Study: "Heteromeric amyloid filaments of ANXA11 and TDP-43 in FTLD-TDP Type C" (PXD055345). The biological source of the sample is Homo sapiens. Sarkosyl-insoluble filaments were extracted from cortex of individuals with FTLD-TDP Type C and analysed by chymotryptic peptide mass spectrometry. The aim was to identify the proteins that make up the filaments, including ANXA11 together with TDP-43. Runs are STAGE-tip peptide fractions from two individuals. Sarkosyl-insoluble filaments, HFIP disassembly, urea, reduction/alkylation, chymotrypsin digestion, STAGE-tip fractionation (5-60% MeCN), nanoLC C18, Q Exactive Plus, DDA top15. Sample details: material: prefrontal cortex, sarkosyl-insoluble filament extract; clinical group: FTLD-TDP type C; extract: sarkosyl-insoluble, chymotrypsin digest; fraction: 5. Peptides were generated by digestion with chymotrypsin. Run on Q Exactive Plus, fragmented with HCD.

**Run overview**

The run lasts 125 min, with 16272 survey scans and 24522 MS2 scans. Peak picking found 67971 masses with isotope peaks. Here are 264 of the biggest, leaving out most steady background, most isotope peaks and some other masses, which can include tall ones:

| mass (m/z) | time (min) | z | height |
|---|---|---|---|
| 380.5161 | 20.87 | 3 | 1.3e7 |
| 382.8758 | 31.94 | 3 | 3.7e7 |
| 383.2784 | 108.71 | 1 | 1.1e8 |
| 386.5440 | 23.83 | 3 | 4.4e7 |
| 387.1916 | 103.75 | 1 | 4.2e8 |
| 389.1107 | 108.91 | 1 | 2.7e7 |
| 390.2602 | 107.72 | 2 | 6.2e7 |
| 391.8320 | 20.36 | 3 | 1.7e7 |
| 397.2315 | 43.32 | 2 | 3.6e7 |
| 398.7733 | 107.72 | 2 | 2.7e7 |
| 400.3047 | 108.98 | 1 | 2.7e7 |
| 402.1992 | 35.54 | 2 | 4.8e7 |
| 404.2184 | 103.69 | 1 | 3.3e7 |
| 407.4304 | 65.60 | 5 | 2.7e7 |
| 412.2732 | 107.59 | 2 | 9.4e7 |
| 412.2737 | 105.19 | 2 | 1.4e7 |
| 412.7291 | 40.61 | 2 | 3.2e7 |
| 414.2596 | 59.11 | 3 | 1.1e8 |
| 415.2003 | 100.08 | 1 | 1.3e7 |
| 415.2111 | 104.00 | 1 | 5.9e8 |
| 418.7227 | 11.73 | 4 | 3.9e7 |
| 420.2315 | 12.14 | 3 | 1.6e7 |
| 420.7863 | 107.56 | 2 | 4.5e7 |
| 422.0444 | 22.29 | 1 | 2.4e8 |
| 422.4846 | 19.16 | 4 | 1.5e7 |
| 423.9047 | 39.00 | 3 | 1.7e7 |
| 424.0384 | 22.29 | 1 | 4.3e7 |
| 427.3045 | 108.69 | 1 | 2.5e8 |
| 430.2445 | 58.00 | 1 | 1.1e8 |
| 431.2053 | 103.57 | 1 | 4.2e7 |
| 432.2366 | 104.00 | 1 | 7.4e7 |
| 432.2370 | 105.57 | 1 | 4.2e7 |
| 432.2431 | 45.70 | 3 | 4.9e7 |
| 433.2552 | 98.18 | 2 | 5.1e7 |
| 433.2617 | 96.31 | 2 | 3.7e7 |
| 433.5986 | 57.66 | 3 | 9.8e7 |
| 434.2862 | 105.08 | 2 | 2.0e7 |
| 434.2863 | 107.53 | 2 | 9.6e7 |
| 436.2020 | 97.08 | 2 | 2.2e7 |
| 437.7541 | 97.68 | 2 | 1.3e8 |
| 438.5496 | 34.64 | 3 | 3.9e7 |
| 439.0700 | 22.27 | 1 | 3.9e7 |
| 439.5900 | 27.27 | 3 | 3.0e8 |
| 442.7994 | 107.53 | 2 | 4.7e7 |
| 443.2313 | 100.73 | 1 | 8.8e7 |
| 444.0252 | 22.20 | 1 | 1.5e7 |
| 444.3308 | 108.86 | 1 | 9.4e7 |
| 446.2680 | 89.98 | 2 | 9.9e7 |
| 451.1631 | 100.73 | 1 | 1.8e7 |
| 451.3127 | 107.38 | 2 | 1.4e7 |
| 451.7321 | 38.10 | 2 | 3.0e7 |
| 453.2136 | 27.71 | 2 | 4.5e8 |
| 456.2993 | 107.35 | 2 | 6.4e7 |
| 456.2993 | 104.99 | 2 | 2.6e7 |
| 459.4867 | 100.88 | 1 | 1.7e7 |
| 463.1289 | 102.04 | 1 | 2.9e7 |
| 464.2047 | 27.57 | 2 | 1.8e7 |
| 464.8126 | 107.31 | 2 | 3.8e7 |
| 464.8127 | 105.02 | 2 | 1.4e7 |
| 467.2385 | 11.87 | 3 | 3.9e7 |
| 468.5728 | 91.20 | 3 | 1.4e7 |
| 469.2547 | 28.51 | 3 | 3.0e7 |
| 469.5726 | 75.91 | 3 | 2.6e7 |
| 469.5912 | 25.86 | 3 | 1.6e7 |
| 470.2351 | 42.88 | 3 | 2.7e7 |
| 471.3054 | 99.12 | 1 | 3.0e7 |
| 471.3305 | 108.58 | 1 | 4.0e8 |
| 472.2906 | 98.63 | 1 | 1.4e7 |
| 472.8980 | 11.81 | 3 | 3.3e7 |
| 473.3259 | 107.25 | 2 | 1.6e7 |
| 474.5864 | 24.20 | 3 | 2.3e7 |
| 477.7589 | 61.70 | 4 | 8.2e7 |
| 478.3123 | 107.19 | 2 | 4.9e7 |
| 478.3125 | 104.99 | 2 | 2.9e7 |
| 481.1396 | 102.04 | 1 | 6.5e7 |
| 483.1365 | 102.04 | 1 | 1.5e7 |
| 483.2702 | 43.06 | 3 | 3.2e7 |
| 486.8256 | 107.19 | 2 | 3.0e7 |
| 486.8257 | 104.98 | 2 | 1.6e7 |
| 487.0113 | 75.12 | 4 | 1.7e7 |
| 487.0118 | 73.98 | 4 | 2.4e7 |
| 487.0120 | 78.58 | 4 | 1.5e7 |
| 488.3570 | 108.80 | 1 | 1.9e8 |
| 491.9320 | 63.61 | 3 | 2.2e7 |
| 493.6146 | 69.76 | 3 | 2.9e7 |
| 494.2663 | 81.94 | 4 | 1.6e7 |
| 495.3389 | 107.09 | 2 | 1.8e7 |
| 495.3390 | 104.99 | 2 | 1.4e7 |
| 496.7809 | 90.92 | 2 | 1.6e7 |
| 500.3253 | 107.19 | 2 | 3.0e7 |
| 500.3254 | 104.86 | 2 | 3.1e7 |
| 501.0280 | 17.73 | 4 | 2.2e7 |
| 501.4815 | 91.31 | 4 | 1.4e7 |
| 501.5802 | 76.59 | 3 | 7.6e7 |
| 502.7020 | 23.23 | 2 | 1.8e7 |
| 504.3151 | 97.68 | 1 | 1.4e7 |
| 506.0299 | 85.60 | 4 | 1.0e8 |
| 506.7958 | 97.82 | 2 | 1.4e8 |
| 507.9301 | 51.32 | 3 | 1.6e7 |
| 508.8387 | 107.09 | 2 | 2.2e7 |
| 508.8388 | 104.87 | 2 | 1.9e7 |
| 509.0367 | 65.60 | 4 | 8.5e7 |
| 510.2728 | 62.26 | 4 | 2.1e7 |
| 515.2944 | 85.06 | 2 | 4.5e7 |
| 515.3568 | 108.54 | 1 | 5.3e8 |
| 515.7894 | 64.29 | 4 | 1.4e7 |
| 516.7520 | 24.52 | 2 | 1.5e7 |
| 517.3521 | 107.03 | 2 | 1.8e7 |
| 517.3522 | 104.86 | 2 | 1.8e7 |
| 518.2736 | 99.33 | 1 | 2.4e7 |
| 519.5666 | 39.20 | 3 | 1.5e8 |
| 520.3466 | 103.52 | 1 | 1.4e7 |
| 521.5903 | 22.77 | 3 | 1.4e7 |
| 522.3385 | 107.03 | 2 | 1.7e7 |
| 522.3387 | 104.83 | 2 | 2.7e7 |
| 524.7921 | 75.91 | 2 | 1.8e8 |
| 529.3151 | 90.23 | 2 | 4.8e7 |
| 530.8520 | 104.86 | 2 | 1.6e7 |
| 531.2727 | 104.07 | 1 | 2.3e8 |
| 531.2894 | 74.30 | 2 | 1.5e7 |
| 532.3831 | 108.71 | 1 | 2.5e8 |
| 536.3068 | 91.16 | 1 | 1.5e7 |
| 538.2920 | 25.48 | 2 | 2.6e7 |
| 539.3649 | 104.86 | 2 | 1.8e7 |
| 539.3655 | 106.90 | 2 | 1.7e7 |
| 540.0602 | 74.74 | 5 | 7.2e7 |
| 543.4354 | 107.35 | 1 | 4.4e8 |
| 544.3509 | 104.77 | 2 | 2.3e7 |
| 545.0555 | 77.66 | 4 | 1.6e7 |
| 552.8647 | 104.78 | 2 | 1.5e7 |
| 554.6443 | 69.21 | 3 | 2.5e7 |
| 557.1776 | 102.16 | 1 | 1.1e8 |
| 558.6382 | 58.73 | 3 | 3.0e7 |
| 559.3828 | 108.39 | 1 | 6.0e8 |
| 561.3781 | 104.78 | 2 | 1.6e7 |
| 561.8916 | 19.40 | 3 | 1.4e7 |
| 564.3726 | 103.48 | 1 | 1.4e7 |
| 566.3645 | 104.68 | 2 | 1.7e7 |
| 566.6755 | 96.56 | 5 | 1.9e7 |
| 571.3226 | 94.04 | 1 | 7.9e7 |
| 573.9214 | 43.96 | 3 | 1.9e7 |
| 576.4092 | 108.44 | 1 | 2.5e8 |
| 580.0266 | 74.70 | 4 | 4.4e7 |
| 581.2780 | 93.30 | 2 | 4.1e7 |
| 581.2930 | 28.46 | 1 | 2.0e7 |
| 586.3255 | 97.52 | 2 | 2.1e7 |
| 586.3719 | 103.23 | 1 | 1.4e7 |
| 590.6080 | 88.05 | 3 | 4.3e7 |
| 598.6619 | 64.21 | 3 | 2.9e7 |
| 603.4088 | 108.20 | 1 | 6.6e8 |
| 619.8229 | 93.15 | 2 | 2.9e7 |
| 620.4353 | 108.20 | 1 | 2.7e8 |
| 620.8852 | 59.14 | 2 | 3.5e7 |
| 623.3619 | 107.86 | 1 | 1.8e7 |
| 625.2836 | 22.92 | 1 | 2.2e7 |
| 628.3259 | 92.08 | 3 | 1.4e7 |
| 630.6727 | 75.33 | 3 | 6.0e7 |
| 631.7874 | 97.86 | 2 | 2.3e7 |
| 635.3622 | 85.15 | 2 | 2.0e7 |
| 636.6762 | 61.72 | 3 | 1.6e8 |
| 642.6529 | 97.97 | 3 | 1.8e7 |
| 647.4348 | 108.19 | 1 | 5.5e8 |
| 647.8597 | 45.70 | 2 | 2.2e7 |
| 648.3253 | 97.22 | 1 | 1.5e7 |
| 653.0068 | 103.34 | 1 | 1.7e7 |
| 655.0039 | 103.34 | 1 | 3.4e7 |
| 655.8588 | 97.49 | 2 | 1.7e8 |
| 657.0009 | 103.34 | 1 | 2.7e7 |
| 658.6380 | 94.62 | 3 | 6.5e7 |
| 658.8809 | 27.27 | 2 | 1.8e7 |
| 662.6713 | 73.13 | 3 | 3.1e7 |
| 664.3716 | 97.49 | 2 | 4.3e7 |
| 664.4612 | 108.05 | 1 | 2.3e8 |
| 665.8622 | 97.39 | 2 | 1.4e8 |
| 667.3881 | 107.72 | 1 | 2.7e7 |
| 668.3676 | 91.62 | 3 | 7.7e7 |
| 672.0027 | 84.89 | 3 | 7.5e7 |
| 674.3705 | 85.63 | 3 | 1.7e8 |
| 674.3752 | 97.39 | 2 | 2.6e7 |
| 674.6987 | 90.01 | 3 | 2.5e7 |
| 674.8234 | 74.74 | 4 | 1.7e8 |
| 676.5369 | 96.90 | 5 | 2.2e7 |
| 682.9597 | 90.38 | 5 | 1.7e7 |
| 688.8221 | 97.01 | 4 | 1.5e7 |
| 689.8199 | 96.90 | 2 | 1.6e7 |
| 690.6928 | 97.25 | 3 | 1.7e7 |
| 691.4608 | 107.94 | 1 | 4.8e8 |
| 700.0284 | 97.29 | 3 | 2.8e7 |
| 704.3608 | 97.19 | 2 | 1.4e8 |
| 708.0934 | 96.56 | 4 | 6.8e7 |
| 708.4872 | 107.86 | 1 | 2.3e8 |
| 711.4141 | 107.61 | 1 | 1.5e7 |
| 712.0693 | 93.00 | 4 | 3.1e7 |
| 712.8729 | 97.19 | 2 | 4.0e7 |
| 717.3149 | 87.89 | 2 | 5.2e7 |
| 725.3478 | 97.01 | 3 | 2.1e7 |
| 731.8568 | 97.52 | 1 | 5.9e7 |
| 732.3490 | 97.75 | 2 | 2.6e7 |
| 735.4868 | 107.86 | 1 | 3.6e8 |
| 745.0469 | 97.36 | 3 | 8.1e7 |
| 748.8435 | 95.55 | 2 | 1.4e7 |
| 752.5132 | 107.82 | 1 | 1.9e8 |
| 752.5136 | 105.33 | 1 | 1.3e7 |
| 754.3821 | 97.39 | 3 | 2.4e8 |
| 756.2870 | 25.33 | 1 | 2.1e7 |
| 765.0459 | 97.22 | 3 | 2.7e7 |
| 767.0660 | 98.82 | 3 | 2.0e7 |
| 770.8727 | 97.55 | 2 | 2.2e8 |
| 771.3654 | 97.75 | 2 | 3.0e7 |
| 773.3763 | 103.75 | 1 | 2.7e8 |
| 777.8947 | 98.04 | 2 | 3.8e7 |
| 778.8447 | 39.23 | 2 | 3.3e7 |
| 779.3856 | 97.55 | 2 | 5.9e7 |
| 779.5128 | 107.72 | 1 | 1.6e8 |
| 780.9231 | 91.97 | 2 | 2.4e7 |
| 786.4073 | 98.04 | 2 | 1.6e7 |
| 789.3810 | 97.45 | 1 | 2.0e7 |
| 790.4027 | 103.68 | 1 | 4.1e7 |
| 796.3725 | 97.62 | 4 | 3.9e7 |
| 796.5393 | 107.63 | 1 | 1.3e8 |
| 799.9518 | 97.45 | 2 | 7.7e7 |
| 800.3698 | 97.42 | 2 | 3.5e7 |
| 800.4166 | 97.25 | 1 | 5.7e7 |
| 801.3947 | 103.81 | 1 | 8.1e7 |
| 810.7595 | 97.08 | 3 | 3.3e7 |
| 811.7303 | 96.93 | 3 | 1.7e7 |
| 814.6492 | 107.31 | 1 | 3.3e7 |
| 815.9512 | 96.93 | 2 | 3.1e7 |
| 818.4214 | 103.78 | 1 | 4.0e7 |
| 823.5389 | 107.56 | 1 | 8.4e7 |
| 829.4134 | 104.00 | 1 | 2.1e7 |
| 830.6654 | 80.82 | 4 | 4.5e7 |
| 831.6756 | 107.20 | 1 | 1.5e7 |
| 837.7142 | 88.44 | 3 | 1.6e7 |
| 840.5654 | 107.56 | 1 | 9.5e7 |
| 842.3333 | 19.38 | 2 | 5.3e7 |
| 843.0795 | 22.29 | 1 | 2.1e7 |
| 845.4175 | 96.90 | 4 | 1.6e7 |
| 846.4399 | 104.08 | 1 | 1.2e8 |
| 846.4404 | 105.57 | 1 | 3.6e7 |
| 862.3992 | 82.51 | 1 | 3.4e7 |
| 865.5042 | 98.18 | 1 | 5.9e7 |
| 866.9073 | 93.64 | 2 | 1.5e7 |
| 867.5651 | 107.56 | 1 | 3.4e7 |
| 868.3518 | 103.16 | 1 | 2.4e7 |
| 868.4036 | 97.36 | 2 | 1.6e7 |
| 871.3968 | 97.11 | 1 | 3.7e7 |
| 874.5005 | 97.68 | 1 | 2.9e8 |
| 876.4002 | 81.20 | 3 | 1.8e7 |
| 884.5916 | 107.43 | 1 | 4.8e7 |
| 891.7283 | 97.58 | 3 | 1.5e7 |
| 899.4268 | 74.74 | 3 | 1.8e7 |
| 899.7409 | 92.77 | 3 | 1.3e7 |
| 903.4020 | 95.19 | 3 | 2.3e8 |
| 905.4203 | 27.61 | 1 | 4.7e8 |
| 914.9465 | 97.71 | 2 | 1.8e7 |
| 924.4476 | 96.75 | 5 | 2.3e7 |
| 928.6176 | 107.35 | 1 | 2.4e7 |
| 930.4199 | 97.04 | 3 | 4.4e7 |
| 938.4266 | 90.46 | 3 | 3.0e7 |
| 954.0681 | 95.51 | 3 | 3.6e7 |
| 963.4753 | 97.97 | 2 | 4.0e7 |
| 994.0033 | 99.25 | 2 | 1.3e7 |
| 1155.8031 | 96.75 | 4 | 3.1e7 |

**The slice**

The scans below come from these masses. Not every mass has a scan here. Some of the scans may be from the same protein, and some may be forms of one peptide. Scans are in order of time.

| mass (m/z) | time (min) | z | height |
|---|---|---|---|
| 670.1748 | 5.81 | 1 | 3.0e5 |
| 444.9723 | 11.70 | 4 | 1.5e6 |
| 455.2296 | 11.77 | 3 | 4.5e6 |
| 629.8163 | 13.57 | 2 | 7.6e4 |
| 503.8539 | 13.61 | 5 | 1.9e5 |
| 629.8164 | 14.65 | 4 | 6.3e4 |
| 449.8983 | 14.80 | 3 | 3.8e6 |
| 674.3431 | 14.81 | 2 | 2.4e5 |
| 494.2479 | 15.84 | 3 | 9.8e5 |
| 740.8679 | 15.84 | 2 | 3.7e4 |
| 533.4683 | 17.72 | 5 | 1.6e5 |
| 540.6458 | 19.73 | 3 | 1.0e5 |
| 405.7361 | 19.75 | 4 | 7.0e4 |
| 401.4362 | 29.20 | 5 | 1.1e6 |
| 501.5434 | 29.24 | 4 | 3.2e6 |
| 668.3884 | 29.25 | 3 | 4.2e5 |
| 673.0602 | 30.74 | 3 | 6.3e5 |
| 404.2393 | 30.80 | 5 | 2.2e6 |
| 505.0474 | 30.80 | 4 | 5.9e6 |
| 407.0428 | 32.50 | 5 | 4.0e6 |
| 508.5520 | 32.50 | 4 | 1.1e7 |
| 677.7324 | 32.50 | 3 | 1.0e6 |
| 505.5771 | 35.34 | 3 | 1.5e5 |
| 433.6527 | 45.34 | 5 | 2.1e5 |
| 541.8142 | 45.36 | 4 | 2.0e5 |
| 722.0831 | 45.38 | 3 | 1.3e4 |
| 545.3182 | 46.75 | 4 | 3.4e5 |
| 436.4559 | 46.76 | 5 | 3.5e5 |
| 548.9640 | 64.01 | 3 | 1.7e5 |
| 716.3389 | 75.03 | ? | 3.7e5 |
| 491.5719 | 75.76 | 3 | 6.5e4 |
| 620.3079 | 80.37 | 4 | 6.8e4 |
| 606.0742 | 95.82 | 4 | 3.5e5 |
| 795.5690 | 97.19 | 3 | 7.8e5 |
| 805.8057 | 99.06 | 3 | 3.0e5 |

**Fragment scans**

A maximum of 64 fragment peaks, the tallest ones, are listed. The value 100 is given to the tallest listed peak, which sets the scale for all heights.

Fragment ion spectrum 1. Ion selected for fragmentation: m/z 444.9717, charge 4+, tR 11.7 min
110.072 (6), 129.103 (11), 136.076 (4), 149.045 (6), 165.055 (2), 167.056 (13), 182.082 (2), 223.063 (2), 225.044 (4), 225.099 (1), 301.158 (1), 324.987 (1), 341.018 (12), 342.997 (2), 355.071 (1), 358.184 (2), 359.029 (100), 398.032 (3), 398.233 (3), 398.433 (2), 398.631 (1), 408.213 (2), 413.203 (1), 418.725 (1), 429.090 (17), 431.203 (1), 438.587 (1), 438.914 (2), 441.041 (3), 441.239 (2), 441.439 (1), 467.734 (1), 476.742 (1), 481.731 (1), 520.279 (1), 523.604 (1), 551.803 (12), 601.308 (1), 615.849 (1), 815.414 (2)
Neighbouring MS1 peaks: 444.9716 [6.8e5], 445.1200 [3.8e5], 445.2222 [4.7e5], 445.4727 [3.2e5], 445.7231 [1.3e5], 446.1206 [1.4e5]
Plausible peptides:
1) RGSGKDSHHPARTAHY, probability 90%
From: Myelin basic protein (MBP, P02686)
Marked peaks:
imm. H	110.072
imm. Y	136.076
y7(2+)	408.213
y7	815.414
y1	182.082
b4	358.184
b8(2+)	413.203
y8(2+)	476.742
y8-H2O(2+)	467.734
b9(2+)	481.731
y11(3+)	431.203
b6	601.308

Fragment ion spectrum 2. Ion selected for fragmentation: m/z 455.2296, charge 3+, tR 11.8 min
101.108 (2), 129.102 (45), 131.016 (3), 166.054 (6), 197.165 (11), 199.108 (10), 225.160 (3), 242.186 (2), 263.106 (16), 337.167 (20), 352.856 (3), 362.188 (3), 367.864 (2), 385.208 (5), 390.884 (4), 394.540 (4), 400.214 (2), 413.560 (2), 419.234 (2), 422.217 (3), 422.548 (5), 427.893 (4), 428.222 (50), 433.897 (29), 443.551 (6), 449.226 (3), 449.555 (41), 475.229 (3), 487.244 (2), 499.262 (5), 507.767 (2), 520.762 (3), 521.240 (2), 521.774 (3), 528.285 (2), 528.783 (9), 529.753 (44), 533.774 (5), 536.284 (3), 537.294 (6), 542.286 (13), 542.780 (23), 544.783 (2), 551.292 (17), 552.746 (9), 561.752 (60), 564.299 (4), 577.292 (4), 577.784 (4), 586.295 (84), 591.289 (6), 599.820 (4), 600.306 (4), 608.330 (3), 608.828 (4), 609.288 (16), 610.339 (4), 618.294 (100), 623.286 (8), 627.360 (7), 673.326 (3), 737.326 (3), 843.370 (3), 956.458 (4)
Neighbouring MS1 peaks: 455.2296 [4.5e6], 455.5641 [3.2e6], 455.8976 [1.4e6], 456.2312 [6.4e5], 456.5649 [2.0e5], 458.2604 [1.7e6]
Plausible peptides:
1) KLGGRDSRSGSPM(ox), probability 99%
From: Myelin basic protein (MBP, P02686)
Marked peaks:
y12(2+)	618.294
y6-CH4SO	586.295
y11(2+)	561.752
y11-CH4SO(2+)	529.753
prec-NH3(3+)	449.555
prec-CH4SO(3+)	433.897
b11-NH3(2+)	542.780
b11(2+)	551.292
y2	263.106
y12-H2O(2+)	609.288
b11-H2O(2+)	542.286
y2-CH4SO	199.108
y11-H2O(2+)	552.746
b6	627.360
y1	166.054
b10-NH3(2+)	499.262
b12(2+)	599.820
prec-H2O(3+)	449.226
y7	737.326
b2-NH3	225.160
y7-CH4SO	673.326
a1	101.108
b2	242.186

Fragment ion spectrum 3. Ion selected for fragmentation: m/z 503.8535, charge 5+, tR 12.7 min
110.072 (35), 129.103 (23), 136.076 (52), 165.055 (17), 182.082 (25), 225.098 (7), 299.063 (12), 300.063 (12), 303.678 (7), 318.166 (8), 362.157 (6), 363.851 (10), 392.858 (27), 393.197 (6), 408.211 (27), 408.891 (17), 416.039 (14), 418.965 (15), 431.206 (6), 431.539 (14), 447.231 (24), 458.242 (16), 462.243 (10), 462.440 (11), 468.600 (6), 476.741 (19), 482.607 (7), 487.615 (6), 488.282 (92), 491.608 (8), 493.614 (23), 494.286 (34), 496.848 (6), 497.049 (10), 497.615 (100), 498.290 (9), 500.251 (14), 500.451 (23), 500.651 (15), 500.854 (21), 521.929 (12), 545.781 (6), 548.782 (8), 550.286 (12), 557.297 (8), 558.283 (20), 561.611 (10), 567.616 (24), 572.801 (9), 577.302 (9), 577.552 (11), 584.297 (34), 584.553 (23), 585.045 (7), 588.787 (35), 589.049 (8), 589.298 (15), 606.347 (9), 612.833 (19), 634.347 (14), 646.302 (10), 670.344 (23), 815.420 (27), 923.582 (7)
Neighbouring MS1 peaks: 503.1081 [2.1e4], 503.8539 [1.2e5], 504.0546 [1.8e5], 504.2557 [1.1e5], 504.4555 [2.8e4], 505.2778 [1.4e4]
Against scan 1, the neutral mass is about 738.37 Da heavier. Shared peaks include that scan's y1, y7, y7(2+), y8(2+) and y11(3+).
Plausible peptides:
1) GGDRGAPKRGSGKDSHHPARTAHY, probability 90%
From: Myelin basic protein (MBP, P02686)
Marked peaks:
imm. Y	136.076
y10(2+)	588.787
imm. H	110.072
y10(3+)	392.858
y7(2+)	408.211
y7	815.420
y1	182.082
b17(3+)	567.616
b14(3+)	447.231
prec-NH3(5+)	500.451
b14(2+)	670.344
prec-NH3(5+) M+2	500.854
y8(2+)	476.741
b13(2+)	612.833
b13(3+)	408.891
prec-NH3(5+) M+1	500.651
PARTAH internal	634.347
prec-H2O(5+)	500.251
b16(3+)	521.929
y11(2+)	646.302
y9(3+)	363.851
y8(3+)	318.166
b12(2+)	548.782
SHH internal	362.157
y11(3+)	431.206

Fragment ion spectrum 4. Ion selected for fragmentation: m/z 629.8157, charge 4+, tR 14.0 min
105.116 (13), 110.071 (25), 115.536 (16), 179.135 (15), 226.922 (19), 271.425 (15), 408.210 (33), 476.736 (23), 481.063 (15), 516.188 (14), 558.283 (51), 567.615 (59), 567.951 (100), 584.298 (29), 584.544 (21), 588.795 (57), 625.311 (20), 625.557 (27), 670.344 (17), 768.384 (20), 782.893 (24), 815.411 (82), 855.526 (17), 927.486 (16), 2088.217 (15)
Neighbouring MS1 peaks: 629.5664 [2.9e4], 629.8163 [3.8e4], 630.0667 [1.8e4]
Plausible peptides:
1) GGDRGAPKRGSGKDSHHPARTAHY at M+1, probability 60%
From: Myelin basic protein (MBP, P02686), if the peptide is right
Marked peaks:
b17(3+) M+1	567.951
y7	815.411
b17(3+)	567.615
y7(2+)	408.210
prec-NH3(4+) M+1	625.557
imm. H	110.071
y8(2+)	476.736
prec-NH3(4+)	625.311
b14(2+)	670.344

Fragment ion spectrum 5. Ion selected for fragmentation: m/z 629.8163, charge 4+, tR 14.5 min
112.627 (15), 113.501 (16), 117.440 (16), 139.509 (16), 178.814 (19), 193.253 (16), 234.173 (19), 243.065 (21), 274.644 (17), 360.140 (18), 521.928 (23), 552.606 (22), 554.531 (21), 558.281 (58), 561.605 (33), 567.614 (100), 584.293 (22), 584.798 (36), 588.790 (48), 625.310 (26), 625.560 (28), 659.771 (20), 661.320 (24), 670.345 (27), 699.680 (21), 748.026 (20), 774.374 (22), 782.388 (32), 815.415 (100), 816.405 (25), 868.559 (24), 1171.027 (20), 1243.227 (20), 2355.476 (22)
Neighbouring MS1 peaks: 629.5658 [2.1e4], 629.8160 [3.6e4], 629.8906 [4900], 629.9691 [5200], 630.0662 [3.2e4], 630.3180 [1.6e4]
Plausible peptides:
1) GGDRGAPKRGSGKDSHHPARTAHY at M+1, probability 60%
From: Myelin basic protein (MBP, P02686), if the peptide is right
Marked peaks:
b17(3+)	567.614
y7	815.415
y10(2+)	588.790
b16(2+)	782.388
prec-NH3(4+) M+1	625.560
b14(2+)	670.345
prec-NH3(4+)	625.310
b16(3+)	521.928

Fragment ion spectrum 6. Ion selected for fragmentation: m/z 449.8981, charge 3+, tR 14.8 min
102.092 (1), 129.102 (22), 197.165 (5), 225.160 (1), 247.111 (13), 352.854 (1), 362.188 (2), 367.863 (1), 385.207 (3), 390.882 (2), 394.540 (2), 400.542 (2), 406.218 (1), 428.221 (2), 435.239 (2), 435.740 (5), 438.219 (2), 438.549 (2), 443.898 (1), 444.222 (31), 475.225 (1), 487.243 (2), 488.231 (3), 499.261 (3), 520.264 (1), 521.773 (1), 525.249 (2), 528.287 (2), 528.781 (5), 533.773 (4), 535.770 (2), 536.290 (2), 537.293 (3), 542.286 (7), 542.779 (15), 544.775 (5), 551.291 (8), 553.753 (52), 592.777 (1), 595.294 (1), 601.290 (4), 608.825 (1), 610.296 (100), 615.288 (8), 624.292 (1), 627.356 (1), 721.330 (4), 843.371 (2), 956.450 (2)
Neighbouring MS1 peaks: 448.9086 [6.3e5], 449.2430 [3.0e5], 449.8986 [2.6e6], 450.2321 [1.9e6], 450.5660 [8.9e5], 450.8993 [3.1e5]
Compared with scan 2, this peptide measures about 15.99 Da lighter. Shared peaks include that scan's b6 and b11(2+). Shifted by that mass, divided by the ion's charge: that scan's y2 to 247.111, y7 to 721.330, y11(2+) to 553.753, y12(2+) to 610.296.
Plausible peptides:
1) KLGGRDSRSGSPM, probability 90%
From: Myelin basic protein (MBP, P02686)
Marked peaks:
y12(2+)	610.296
y11(2+)	553.753
prec-NH3(3+)	444.222
b11-NH3(2+)	542.779
y2	247.111
b11(2+)	551.291
b11-H2O(2+)	542.286
y7	721.330
y12-H2O(2+)	601.290
b10-NH3(2+)	499.261
prec-H2O(3+)	443.898
b2-NH3	225.160
b6	627.356

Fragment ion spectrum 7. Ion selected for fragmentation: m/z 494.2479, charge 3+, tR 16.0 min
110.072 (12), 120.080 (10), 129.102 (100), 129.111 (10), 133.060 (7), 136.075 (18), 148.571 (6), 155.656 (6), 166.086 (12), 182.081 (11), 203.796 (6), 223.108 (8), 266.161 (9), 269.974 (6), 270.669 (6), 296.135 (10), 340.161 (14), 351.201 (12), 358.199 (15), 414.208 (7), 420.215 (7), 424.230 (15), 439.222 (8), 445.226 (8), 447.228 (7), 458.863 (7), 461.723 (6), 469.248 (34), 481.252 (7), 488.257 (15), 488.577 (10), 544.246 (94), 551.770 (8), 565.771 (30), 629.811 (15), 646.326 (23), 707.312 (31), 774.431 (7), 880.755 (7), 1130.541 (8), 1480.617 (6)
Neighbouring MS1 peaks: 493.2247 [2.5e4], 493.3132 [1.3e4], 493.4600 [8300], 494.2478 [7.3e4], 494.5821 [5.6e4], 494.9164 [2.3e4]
Plausible peptides:
1) GGRASDYKSAHKGF, probability 99%
From: Myelin basic protein (MBP, P02686)
Marked peaks:
b6	544.246
y8(2+)	469.248
b7	707.312
b11(2+)	565.771
y6	646.326
imm. Y	136.075
b12(2+)	629.811
KSAH internal	424.230
y4	488.257
y1	166.086
imm. H	110.072
y3	351.201
imm. F	120.080
prec-NH3(3+)	488.577
SAH internal	296.135
HK internal	266.161
y2	223.108
b11	1130.541
y7	774.431
b9(2+)	461.723

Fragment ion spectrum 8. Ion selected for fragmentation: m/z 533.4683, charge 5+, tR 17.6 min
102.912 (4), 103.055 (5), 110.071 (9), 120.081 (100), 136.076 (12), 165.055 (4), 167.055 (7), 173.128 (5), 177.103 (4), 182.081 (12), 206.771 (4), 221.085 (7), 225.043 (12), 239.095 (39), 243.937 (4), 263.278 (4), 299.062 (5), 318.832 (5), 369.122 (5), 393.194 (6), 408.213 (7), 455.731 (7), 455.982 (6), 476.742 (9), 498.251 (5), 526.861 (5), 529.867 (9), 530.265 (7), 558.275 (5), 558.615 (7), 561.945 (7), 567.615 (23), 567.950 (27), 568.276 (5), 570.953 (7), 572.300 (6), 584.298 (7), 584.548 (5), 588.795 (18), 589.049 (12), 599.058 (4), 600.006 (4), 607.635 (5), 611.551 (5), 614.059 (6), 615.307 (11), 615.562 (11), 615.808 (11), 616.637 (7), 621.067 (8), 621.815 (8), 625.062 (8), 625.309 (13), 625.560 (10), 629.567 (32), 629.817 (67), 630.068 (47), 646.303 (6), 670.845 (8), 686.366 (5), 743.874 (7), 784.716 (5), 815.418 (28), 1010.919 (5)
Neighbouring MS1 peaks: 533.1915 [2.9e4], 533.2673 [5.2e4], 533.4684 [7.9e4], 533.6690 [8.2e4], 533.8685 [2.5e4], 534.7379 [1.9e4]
Plausible peptides:
1) FGGDRGAPKRGSGKDSHHPARTAHY at M+1, probability 60%
From: Myelin basic protein (MBP, P02686), if the peptide is right
Marked peaks:
imm. F	120.081
y7	815.418
y10(2+)	588.795
y1	182.081
imm. Y	136.076
y8(2+)	476.742
prec-NH3(5+)	529.867
imm. H	110.071
b15(2+)	743.874
b18(3+)	616.637
y7(2+)	408.213
b17(3+)	570.953
y11(2+)	646.303
b14(2+)	686.366
a2	177.103

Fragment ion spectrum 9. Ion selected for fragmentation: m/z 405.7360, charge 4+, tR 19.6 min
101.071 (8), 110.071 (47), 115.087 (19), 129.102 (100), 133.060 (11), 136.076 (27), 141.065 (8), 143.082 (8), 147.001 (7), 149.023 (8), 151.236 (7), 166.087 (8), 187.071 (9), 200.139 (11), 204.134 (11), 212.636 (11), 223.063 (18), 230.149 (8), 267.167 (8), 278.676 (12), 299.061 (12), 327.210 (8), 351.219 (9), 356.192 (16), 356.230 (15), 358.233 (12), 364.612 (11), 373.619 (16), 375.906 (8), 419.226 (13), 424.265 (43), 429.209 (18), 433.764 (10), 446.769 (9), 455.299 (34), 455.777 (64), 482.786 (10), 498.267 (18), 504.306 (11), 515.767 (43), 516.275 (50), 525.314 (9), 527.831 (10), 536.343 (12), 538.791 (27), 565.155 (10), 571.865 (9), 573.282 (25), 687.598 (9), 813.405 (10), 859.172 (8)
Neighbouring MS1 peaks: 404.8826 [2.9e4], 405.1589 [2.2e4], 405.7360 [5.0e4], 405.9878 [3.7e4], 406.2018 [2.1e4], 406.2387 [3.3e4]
Plausible peptides:
1) KNIVTPRTPPPSQGK, probability 99%
From: Myelin basic protein (MBP, P02686)
Marked peaks:
y1-H2O	129.102
b8(2+)	455.777
y5	516.275
b4	455.299
y5-H2O	498.267
b3	356.230
y4	419.226
b5(2+)	278.676
b9(2+)	504.306
y2	204.134
b8-H2O(2+)	446.769
imm. Q	101.071

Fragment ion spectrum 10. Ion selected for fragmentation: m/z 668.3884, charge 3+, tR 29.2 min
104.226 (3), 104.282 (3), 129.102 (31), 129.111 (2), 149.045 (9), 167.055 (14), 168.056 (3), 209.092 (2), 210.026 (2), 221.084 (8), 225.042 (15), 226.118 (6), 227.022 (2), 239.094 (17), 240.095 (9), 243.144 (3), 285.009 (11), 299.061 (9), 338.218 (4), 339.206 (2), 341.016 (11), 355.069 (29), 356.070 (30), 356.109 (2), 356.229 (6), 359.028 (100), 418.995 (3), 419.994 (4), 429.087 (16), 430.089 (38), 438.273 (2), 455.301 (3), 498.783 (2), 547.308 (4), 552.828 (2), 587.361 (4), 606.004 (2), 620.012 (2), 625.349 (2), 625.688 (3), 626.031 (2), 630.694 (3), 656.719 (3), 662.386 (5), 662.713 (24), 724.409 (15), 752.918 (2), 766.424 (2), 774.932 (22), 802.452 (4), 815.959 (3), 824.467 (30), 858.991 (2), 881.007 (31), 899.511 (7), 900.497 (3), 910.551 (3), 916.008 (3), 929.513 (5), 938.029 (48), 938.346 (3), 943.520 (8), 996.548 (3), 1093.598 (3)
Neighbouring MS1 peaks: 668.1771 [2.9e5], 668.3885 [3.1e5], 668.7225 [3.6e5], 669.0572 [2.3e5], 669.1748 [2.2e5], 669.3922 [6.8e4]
Compared with scan 9, the neutral mass is about 383.23 Da heavier. The peaks in common include scan 9's b3 and b4. Moved by the same mass: that scan's y2 to 587.361 (y6 here), y4 to 802.452 (y8 here), y5 to 899.511 (y9 here).
Plausible peptides:
1) KNIVTPRTPPPSQGKGRGL, probability 99%
From: Myelin basic protein (MBP, P02686)
Marked peaks:
y18(2+)	938.029
y17(2+)	881.007
y16(2+)	824.467
prec-NH3(3+)	662.713
y15(2+)	774.932
y14(2+)	724.409
y9	899.511
b3	356.229
b2-NH3	226.118
y18-NH3(2+)	929.513
prec-H2O(3+)	662.386
y8	802.452
b3-H2O	338.218
y6	587.361
y11(2+)	547.308
y16-NH3(2+)	815.959
b4	455.301
b2	243.144
y18(3+)	625.688
y10	996.548
b8	910.551
y15-NH3(2+)	766.424
b4-NH3	438.273
b3-NH3	339.206
b10(2+)	552.828
y10(2+)	498.783

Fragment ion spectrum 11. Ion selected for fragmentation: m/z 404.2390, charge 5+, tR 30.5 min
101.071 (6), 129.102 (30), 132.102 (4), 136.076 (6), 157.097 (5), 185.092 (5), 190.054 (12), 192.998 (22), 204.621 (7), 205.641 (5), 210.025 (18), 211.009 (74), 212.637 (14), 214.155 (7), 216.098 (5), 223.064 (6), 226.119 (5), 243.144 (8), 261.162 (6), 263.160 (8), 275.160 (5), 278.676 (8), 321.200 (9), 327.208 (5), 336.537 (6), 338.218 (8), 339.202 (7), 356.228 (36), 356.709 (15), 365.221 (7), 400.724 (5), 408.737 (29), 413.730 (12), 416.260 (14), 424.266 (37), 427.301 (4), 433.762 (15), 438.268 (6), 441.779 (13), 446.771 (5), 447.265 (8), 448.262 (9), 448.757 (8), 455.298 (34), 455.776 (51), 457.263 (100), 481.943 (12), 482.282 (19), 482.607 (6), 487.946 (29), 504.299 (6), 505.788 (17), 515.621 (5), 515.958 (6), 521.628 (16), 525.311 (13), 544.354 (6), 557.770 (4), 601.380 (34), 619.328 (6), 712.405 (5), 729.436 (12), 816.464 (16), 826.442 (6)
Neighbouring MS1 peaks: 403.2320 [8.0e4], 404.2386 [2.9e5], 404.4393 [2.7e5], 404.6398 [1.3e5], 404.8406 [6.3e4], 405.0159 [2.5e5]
Relative to scan 10, this peptide measures about 14.02 Da heavier. The peaks in common include scan 10's b2, b3 and b4. Shifted by that mass, divided by the ion's charge: that scan's y6 to 601.380, y8 to 816.464, y10(2+) to 505.788.
Plausible peptides:
1) KNIVTPRTPPPSQGKGR(me)GL, probability 85%
From: Myelin basic protein (MBP, P02686)
Marked peaks:
y9(2+)	457.263
b8(2+)	455.776
b3	356.228
y6	601.380
b4	455.298
y14(3+)	487.946
y8(2+)	408.737
y10(2+)	505.788
y15(3+)	521.628
y8	816.464
y7-NH3(2+)	356.709
y4	416.260
y7	729.436
y9-H2O(2+)	448.262
b3-H2O	338.218
b5(2+)	278.676
b8-NH3(2+)	447.265
b2	243.144
y7(2+)	365.221
b3-NH3	339.202
b9(2+)	504.299
b9(3+)	336.537
b4-NH3	438.268
y5	544.354
imm. Q	101.071
PS internal	185.092
SQ internal	216.098
b8-H2O(2+)	446.771
PS-CO internal	157.097
y7-NH3	712.405
b2-NH3	226.119
y1	132.102
a4	427.301

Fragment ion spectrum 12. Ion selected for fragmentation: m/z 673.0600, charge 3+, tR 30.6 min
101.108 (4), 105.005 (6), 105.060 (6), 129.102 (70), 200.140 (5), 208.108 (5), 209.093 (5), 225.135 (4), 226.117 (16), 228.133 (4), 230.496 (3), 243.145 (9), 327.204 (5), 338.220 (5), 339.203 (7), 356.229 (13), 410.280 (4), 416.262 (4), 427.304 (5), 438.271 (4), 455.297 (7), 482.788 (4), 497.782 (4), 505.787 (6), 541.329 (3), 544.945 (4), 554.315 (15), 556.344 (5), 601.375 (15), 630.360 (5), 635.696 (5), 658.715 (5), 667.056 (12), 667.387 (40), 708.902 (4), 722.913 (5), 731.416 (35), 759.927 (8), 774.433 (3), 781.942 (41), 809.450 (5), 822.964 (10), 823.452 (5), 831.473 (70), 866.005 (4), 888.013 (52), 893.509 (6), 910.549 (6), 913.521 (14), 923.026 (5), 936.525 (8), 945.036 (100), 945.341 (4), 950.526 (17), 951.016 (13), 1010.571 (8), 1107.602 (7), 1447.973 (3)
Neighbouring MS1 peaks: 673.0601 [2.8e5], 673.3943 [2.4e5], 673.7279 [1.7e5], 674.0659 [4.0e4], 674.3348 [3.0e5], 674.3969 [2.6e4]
The same neutral mass as scan 11, at another charge and at about the same time. The peaks in common include scan 11's b2, b3, b4, y4, y6 and y10(2+).
Plausible peptides:
1) KNIVTPRTPPPSQGKGR(me)GL, probability 80%
From: Myelin basic protein (MBP, P02686), if the peptide is right
Marked peaks:
y18(2+)	945.036
y16(2+)	831.473
y17(2+)	888.013
y15(2+)	781.942
prec-NH3(3+)	667.387
y14(2+)	731.416
b2-NH3	226.117
y6	601.375
y11(2+)	554.315
y9	913.521
b3	356.229
prec-H2O(3+)	667.056
y16-NH3(2+)	822.964
b2	243.145
y18-NH3(2+)	936.525
y10	1010.571
b3-NH3	339.203
b4	455.297
b8-NH3	893.509
y10(2+)	505.787
b8	910.549
b6(2+)	327.204
NI-CO internal	200.140
y14-NH3(2+)	722.913
y18(3+)	630.360
b3-H2O	338.220
b5	556.344
a4	427.304
a1	101.108
NI internal	228.133
b4-NH3	438.271
b13(2+)	708.902
y4	416.262
b2-H2O	225.135

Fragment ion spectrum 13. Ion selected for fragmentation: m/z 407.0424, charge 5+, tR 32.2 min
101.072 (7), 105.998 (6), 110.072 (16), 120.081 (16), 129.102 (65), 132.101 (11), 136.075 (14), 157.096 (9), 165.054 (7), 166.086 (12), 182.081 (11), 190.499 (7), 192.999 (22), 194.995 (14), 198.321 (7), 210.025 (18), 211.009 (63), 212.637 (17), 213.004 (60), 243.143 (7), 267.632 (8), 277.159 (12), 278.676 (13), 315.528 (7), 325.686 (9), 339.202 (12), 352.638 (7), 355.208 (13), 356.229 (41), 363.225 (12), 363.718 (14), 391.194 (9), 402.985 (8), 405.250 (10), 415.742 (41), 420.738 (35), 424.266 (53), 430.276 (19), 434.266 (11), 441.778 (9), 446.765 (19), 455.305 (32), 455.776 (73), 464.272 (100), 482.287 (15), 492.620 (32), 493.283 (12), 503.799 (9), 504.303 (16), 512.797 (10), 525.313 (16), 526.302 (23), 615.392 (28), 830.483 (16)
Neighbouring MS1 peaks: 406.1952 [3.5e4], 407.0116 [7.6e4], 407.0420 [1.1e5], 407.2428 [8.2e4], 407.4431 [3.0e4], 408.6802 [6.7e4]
Relative to scan 10, the neutral mass is about 28.03 Da heavier. Shared peaks include that scan's b2 and b3. Moved by the same mass, divided by the ion's charge: that scan's y6 to 615.392, y8 to 830.483, y10(2+) to 512.797.
Plausible peptides:
1) KNIVTPRTPPPSQGKGR(me2)GL, probability 85%
From: Myelin basic protein (MBP, P02686)
Marked peaks:
y9(2+)	464.272
b8(2+)	455.776
b3	356.229
y8(2+)	415.742
y14(3+)	492.620
y6	615.392
y15(3+)	526.302
y4	430.276
b9(2+)	504.303
y8	830.483
y7-NH3(2+)	363.718
TPR internal	355.208
b5(2+)	278.676
b3-NH3	339.202
y1	132.101
y10(2+)	512.797
b7(2+)	405.250
b2	243.143
imm. Q	101.072

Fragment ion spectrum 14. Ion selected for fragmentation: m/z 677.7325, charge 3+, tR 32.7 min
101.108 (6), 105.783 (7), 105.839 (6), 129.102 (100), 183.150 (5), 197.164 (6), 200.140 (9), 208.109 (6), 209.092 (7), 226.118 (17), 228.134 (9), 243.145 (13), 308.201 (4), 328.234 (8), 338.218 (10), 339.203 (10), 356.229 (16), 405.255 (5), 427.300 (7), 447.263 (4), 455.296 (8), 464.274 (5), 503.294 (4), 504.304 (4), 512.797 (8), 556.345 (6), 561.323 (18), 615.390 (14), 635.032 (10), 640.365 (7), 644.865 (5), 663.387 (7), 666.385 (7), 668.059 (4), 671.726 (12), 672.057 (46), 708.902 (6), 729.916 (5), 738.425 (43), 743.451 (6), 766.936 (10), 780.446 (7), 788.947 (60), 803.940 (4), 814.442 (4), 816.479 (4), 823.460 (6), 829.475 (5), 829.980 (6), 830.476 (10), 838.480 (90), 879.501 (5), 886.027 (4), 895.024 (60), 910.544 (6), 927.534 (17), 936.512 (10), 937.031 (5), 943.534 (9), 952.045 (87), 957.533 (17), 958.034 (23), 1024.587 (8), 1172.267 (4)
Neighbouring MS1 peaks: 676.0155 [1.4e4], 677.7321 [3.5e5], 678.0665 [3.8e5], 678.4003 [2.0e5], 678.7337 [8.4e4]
The same neutral mass as scan 13, at another charge. Recurring here: that scan's b2, b3, b7(2+), b9(2+), y6, y8, y9(2+) and y10(2+).
Plausible peptides:
1) KNIVTPRTPPPSQGKGR(me2)GL, probability 75%
2) KNIVTPRTPPPSQGK(me2)GRGL, probability 10%
From: Myelin basic protein (MBP, P02686)
Marked peaks (best match):
y16(2+)	838.480
y18(2+)	952.045
y15(2+)	788.947
y17(2+)	895.024
prec-NH3(3+)	672.057
y14(2+)	738.425
y11(2+)	561.323
y9	927.534
b2-NH3	226.118
b3	356.229
y6	615.390
b2	243.145
prec-H2O(3+)	671.726
b3-H2O	338.218
y8	830.476
y18(3+)	635.032
b3-NH3	339.203
NI internal	228.134
NI-CO internal	200.140
y18-NH3(2+)	943.534
b4	455.296
a3	328.234
y10(2+)	512.797
y10	1024.587
a4	427.300
y16-H2O(2+) M+1	829.980
a1	101.108
b5	556.345
b13(2+)	708.902
b8	910.544
y7	743.451
b7(2+)	405.255
y9(2+)	464.274
y16-H2O(2+)	829.475
b12(2+)	644.865
y14-NH3(2+)	729.916
y17-H2O(2+)	886.027
y6(2+)	308.201
b9(2+)	504.304
b8-NH3(2+)	447.263

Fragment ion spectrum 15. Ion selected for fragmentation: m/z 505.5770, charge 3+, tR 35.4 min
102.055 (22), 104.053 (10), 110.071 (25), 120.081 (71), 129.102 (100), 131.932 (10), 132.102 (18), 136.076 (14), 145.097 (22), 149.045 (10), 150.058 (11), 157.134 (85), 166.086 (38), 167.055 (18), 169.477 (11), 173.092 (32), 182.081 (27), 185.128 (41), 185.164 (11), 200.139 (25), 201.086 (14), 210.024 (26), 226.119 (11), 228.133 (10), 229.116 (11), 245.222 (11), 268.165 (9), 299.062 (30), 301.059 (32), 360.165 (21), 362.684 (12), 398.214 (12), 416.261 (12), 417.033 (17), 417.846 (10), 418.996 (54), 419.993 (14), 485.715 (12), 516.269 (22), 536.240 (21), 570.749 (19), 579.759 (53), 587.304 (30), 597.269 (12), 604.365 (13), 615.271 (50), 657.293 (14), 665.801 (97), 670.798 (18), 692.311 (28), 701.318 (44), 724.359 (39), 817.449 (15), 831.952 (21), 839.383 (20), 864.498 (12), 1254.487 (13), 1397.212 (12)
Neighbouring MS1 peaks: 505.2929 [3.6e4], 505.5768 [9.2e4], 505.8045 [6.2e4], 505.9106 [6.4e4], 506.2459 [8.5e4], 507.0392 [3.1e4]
Plausible peptides:
1) LATASTMDHARHGF, probability 99%
From: Myelin basic protein (MBP, P02686)
Marked peaks:
y12(2+)	665.801
a2	157.134
imm. F	120.081
y10(2+)	579.759
y11(2+)	615.271
y13(2+)	701.318
b2	185.128
y6	724.359
y1	166.086
AT internal	173.092
y5	587.304
y13-H2O(2+)	692.311
imm. H	110.071
y4	516.269
AT-CO internal	145.097
y9(2+)	536.240
y3	360.165
y7	839.383
y10-H2O(2+)	570.749
y12-NH3(2+)	657.293
y6(2+)	362.684
y8(2+)	485.715
imm. M	104.053
b3-H2O	268.165

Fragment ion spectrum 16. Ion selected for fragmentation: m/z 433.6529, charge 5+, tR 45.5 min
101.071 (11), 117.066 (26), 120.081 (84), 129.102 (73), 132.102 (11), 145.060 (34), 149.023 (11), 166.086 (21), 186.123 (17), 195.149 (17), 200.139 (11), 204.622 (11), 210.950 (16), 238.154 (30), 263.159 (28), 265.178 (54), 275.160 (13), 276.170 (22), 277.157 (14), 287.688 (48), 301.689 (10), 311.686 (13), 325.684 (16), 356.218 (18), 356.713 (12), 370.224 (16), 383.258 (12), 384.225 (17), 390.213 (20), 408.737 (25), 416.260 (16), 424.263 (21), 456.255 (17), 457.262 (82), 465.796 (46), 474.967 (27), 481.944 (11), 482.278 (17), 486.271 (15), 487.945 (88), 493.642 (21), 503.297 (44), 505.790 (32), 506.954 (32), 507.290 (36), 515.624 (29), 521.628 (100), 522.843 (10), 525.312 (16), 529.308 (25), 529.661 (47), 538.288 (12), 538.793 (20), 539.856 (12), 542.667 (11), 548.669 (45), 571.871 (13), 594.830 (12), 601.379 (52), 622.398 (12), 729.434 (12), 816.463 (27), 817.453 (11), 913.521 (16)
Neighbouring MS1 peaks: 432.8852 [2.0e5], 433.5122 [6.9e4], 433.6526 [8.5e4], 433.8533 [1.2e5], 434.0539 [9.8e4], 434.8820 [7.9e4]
Compared with scan 11, this peptide measures about 147.07 Da heavier. Shared peaks include scan 11's y6, y7, y8, y8(2+), y9(2+), y10(2+), y14(3+) and y15(3+). Shifted by that mass, divided by the ion's charge: that scan's b2 to 390.213 (b3 here), b3 to 503.297 (b4 here), b8(2+) to 529.308 (b9(2+) here).
Plausible peptides:
1) FKNIVTPRTPPPSQGKGR(me)GL, probability 85%
From: Myelin basic protein (MBP, P02686)
Marked peaks:
y15(3+)	521.628
y14(3+)	487.945
imm. F	120.081
y9(2+)	457.262
y6	601.379
b4	503.297
y10(2+)	505.790
y8	816.463
y8(2+)	408.737
b9(2+)	529.308
b2	276.170
b3	390.213
GK internal	186.123
TPRT internal	456.255
y4	416.260
y9	913.521
b4-NH3	486.271
y7	729.434
imm. Q	101.071
y1	132.102
b5(2+)	301.689

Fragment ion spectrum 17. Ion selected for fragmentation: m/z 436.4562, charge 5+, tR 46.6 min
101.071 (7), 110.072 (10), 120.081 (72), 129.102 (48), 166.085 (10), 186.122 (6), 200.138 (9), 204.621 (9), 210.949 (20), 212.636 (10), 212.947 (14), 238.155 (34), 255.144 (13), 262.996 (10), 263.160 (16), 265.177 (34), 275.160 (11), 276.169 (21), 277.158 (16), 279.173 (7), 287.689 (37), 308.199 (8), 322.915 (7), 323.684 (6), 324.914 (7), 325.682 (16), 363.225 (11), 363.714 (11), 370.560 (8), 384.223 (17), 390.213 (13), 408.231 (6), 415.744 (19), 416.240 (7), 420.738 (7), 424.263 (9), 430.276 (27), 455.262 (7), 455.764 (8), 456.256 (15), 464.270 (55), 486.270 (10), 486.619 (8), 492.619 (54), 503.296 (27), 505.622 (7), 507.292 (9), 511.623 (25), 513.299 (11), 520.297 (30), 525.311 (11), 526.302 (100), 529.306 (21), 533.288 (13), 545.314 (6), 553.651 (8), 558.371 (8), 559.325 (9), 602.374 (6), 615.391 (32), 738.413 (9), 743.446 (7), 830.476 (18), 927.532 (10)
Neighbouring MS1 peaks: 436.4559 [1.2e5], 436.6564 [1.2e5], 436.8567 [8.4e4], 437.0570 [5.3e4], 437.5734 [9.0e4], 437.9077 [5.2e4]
Relative to scan 13, the neutral mass is about 147.07 Da heavier. Shared peaks include that scan's y4, y6, y8, y8(2+), y9(2+), y14(3+) and y15(3+). Shifted by that mass, divided by the ion's charge: scan 13's b2 to 390.213 (b3 here), b3 to 503.296 (b4 here), b8(2+) to 529.306 (b9(2+) here).
Plausible peptides:
1) FKNIVTPRTPPPSQGKGR(me2)GL, probability 85%
From: Myelin basic protein (MBP, P02686)
Marked peaks:
y15(3+)	526.302
imm. F	120.081
y9(2+)	464.270
y14(3+)	492.619
y6	615.391
b9-H2O(2+)	520.297
y4	430.276
b4	503.296
b9(2+)	529.306
b2	276.169
y8(2+)	415.744
y8	830.476
TPRT internal	456.256
b3	390.213
y7-NH3(2+)	363.714
y9	927.532
b4-NH3	486.270
y14(2+)	738.413
y16(3+)	559.325
y9-NH3(2+)	455.764
y5	558.371
y6(2+)	308.199
y7	743.446
y9-H2O(2+)	455.262
imm. Q	101.071
prec(4+)	545.314
y12(3+)	408.231
GK internal	186.122

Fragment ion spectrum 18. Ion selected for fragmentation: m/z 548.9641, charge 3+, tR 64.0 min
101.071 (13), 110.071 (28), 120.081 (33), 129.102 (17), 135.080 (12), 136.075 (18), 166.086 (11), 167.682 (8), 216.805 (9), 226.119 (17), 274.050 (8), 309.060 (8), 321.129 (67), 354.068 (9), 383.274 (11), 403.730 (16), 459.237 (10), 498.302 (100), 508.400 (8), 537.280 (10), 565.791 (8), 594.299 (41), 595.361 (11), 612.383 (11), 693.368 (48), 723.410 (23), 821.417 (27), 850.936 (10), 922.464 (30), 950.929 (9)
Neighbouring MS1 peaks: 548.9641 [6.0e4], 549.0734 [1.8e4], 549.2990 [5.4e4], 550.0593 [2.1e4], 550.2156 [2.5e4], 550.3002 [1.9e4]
Plausible peptides:
1) RLIDPQTQVSRANF, probability 99%
From: DCC-interacting protein 13-beta (APPL2, Q8NEU8)
Marked peaks:
b4	498.302
y6	693.368
y5	594.299
imm. F	120.081
y8	922.464
y7	821.417
b6	723.410
PQ internal	226.119
b7-H2O(2+)	403.730
imm. Q	101.071
b3	383.274
y1	166.086
b5	595.361
y12(3+)	459.237
y10-NH3(2+)	565.791

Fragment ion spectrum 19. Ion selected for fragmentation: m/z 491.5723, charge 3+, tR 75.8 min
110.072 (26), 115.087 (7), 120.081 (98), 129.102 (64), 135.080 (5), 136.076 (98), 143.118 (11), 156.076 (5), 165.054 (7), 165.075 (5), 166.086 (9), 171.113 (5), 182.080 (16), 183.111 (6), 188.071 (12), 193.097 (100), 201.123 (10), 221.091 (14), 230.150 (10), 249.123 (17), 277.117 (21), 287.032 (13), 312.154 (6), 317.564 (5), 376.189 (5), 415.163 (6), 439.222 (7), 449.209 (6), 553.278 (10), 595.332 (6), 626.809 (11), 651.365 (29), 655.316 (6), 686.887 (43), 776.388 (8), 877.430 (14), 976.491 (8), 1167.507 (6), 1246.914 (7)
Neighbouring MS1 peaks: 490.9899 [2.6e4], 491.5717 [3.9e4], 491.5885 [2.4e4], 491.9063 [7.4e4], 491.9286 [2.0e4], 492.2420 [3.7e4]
Plausible peptides:
1) GYFEVTHDITKY, probability 99%
From: Catalase (CAT, P04040)
Marked peaks:
a2	193.097
imm. F	120.081
imm. Y	136.076
imm. H	110.072
FE internal	277.117
FE-CO internal	249.123
y1	182.080
b2	221.091
y7	877.430
y10(2+)	626.809
y9(2+)	553.278
VT internal	201.123
TK internal	230.150
y6	776.388
y8	976.491
y7(2+)	439.222
VT-H2O internal	183.111

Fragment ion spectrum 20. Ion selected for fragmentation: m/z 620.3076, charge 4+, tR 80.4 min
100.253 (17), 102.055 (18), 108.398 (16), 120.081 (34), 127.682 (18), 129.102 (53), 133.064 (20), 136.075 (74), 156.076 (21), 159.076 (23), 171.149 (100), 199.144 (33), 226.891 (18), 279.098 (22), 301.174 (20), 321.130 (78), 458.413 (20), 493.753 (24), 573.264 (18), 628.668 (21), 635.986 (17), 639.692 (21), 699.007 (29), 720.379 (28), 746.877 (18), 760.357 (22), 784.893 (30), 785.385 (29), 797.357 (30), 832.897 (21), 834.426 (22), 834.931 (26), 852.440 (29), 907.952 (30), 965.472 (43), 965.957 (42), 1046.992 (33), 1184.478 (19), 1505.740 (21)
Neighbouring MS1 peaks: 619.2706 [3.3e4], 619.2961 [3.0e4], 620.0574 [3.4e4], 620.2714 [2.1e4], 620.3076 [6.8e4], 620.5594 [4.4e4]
Plausible peptides:
1) VVGEYDFVETRSKDGVC(cam)VRVY at M+1, probability 90%
From: Puromycin-sensitive aminopeptidase (NPEPPS, P55786)
Marked peaks:
a2	171.149
imm. Y	136.075
y16(2+)	965.472
imm. F	120.081
y17(2+)	1046.992
b2	199.144
y13(2+)	784.893
y15(2+)	907.952
y7	852.440
y12(2+)	720.379
y14(2+) M+1	834.931
YD internal	279.098
y19(3+)	760.357
y14(2+)	834.426
b15-H2O(2+)	832.897
b13-H2O(2+)	746.877
imm. E	102.055

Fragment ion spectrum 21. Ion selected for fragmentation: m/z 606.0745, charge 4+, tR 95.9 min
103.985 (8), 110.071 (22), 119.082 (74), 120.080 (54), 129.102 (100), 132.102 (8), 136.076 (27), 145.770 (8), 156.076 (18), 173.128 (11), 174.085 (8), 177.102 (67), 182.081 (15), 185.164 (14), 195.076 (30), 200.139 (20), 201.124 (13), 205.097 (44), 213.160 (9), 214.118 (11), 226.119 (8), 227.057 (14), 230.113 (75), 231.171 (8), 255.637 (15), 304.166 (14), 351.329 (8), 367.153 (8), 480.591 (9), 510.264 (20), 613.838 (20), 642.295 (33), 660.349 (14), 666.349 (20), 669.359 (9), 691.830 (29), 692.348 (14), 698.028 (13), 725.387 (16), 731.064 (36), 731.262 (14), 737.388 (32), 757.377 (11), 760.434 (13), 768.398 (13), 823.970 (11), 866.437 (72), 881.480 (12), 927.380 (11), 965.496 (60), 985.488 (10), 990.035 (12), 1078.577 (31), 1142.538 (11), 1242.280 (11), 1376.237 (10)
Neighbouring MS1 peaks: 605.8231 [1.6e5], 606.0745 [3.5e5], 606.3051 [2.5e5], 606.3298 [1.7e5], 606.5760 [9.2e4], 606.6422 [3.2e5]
Plausible peptides:
1) TQVNSEDKGALAKLVEAIRTNY at M+1, probability 90%
From: Large ribosomal subunit protein eL8 (RPL7A, P62424)
Marked peaks:
b2	230.113
y7	866.437
y8	965.496
y20(3+)	731.064
y6	737.388
y9	1078.577
imm. Y	136.076
y5	666.349
y1	182.081
y19(3+)	698.028
y16(2+)	881.480
y15(2+)	823.970

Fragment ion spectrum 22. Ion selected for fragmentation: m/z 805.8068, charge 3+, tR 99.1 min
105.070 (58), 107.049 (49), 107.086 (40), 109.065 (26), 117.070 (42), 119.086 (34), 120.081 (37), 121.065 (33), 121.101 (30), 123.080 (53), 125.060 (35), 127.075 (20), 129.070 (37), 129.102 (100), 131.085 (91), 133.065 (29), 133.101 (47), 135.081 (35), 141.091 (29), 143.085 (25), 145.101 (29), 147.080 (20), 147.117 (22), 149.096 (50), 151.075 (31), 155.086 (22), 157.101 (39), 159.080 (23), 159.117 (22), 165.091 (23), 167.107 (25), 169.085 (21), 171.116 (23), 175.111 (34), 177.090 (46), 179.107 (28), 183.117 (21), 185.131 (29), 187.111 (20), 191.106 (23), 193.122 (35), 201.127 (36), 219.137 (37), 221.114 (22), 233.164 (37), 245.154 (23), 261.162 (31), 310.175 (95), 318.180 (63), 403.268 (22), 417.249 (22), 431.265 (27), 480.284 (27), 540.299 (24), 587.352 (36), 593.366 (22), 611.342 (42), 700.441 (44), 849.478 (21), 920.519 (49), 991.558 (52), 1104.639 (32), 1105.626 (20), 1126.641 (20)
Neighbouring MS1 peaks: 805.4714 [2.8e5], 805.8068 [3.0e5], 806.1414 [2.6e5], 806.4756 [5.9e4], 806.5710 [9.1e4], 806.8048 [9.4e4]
Plausible peptides:
1) IFGIVGIPVTEIAIAAQQLGIKY at M+1, probability 99%
From: 2-hydroxyacyl-CoA lyase 1 (HACL1, Q9UJ83)
Marked peaks:
y2	310.175
b3	318.180
y9	991.558
y8	920.519
b7	700.441
PVTEIA internal	611.342
imm. F	120.081
a2	233.164
b6	587.352
y10	1104.639
b2	261.162
y4	480.284
b4	431.265
PVTEI internal	540.299
y5	593.366
a4	403.268
FGIV internal	417.249
y7	849.478
b11	1126.641
y2-NH3(2+)	147.080

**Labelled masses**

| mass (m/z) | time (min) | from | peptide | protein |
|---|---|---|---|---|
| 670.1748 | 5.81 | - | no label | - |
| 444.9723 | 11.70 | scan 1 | RGSGKDSHHPARTAHY | MBP |
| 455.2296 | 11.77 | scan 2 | KLGGRDSRSGSPM(ox) | MBP |
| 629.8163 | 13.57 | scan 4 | GGDRGAPKRGSGKDSHHPARTAHY at M+1 (uncertain) | MBP, if the peptide is right |
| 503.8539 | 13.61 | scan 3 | GGDRGAPKRGSGKDSHHPARTAHY | MBP |
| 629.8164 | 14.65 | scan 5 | GGDRGAPKRGSGKDSHHPARTAHY at M+1 (uncertain) | MBP, if the peptide is right |
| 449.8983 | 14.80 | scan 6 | KLGGRDSRSGSPM | MBP |
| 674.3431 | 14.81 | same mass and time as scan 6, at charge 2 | KLGGRDSRSGSPM | MBP |
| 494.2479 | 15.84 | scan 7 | GGRASDYKSAHKGF | MBP |
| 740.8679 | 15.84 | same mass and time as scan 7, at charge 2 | GGRASDYKSAHKGF | MBP |
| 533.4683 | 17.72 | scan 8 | FGGDRGAPKRGSGKDSHHPARTAHY at M+1 (uncertain) | MBP, if the peptide is right |
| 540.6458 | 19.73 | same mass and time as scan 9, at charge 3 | KNIVTPRTPPPSQGK | MBP |
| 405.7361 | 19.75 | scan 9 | KNIVTPRTPPPSQGK | MBP |
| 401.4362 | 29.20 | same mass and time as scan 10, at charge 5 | KNIVTPRTPPPSQGKGRGL | MBP |
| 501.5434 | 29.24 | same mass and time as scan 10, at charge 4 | KNIVTPRTPPPSQGKGRGL | MBP |
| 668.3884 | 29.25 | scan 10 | KNIVTPRTPPPSQGKGRGL | MBP |
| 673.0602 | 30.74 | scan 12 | KNIVTPRTPPPSQGKGR(me)GL (uncertain) | MBP, if the peptide is right |
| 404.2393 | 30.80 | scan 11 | KNIVTPRTPPPSQGKGR(me)GL | MBP |
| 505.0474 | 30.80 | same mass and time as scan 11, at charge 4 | KNIVTPRTPPPSQGKGR(me)GL | MBP |
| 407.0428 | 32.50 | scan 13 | KNIVTPRTPPPSQGKGR(me2)GL | MBP |
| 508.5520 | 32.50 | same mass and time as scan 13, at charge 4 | KNIVTPRTPPPSQGKGR(me2)GL | MBP |
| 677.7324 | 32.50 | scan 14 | KNIVTPRTPPPSQGKGR(me2)GL (site uncertain) | MBP |
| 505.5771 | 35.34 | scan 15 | LATASTMDHARHGF | MBP |
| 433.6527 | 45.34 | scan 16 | FKNIVTPRTPPPSQGKGR(me)GL | MBP |
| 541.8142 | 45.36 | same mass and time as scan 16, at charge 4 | FKNIVTPRTPPPSQGKGR(me)GL | MBP |
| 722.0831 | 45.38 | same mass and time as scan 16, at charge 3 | FKNIVTPRTPPPSQGKGR(me)GL | MBP |
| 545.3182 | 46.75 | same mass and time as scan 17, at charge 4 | FKNIVTPRTPPPSQGKGR(me2)GL | MBP |
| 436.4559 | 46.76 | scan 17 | FKNIVTPRTPPPSQGKGR(me2)GL | MBP |
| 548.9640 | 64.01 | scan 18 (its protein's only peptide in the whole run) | RLIDPQTQVSRANF | APPL2 (rests on one peptide) |
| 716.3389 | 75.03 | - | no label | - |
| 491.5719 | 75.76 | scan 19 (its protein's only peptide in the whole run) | GYFEVTHDITKY | CAT (rests on one peptide) |
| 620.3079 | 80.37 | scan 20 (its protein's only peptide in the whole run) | VVGEYDFVETRSKDGVC(cam)VRVY at M+1 | NPEPPS (rests on one peptide) |
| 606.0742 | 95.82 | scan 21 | TQVNSEDKGALAKLVEAIRTNY at M+1 | RPL7A |
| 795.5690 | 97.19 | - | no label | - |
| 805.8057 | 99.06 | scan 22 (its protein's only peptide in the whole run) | IFGIVGIPVTEIAIAAQQLGIKY at M+1 | HACL1 (rests on one peptide) |

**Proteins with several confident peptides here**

- Scans 1, 2, 3, 6, 7, 9, 10, 11, 13, 14, 15, 16 and 17: 8 peptides of Myelin basic protein (MBP, P02686). These scans cover residues 149-162, 180-203, 224-243, 262-275 and 289-301 of its 304 residues. Scans 4, 5, 8 and 12 may belong here too.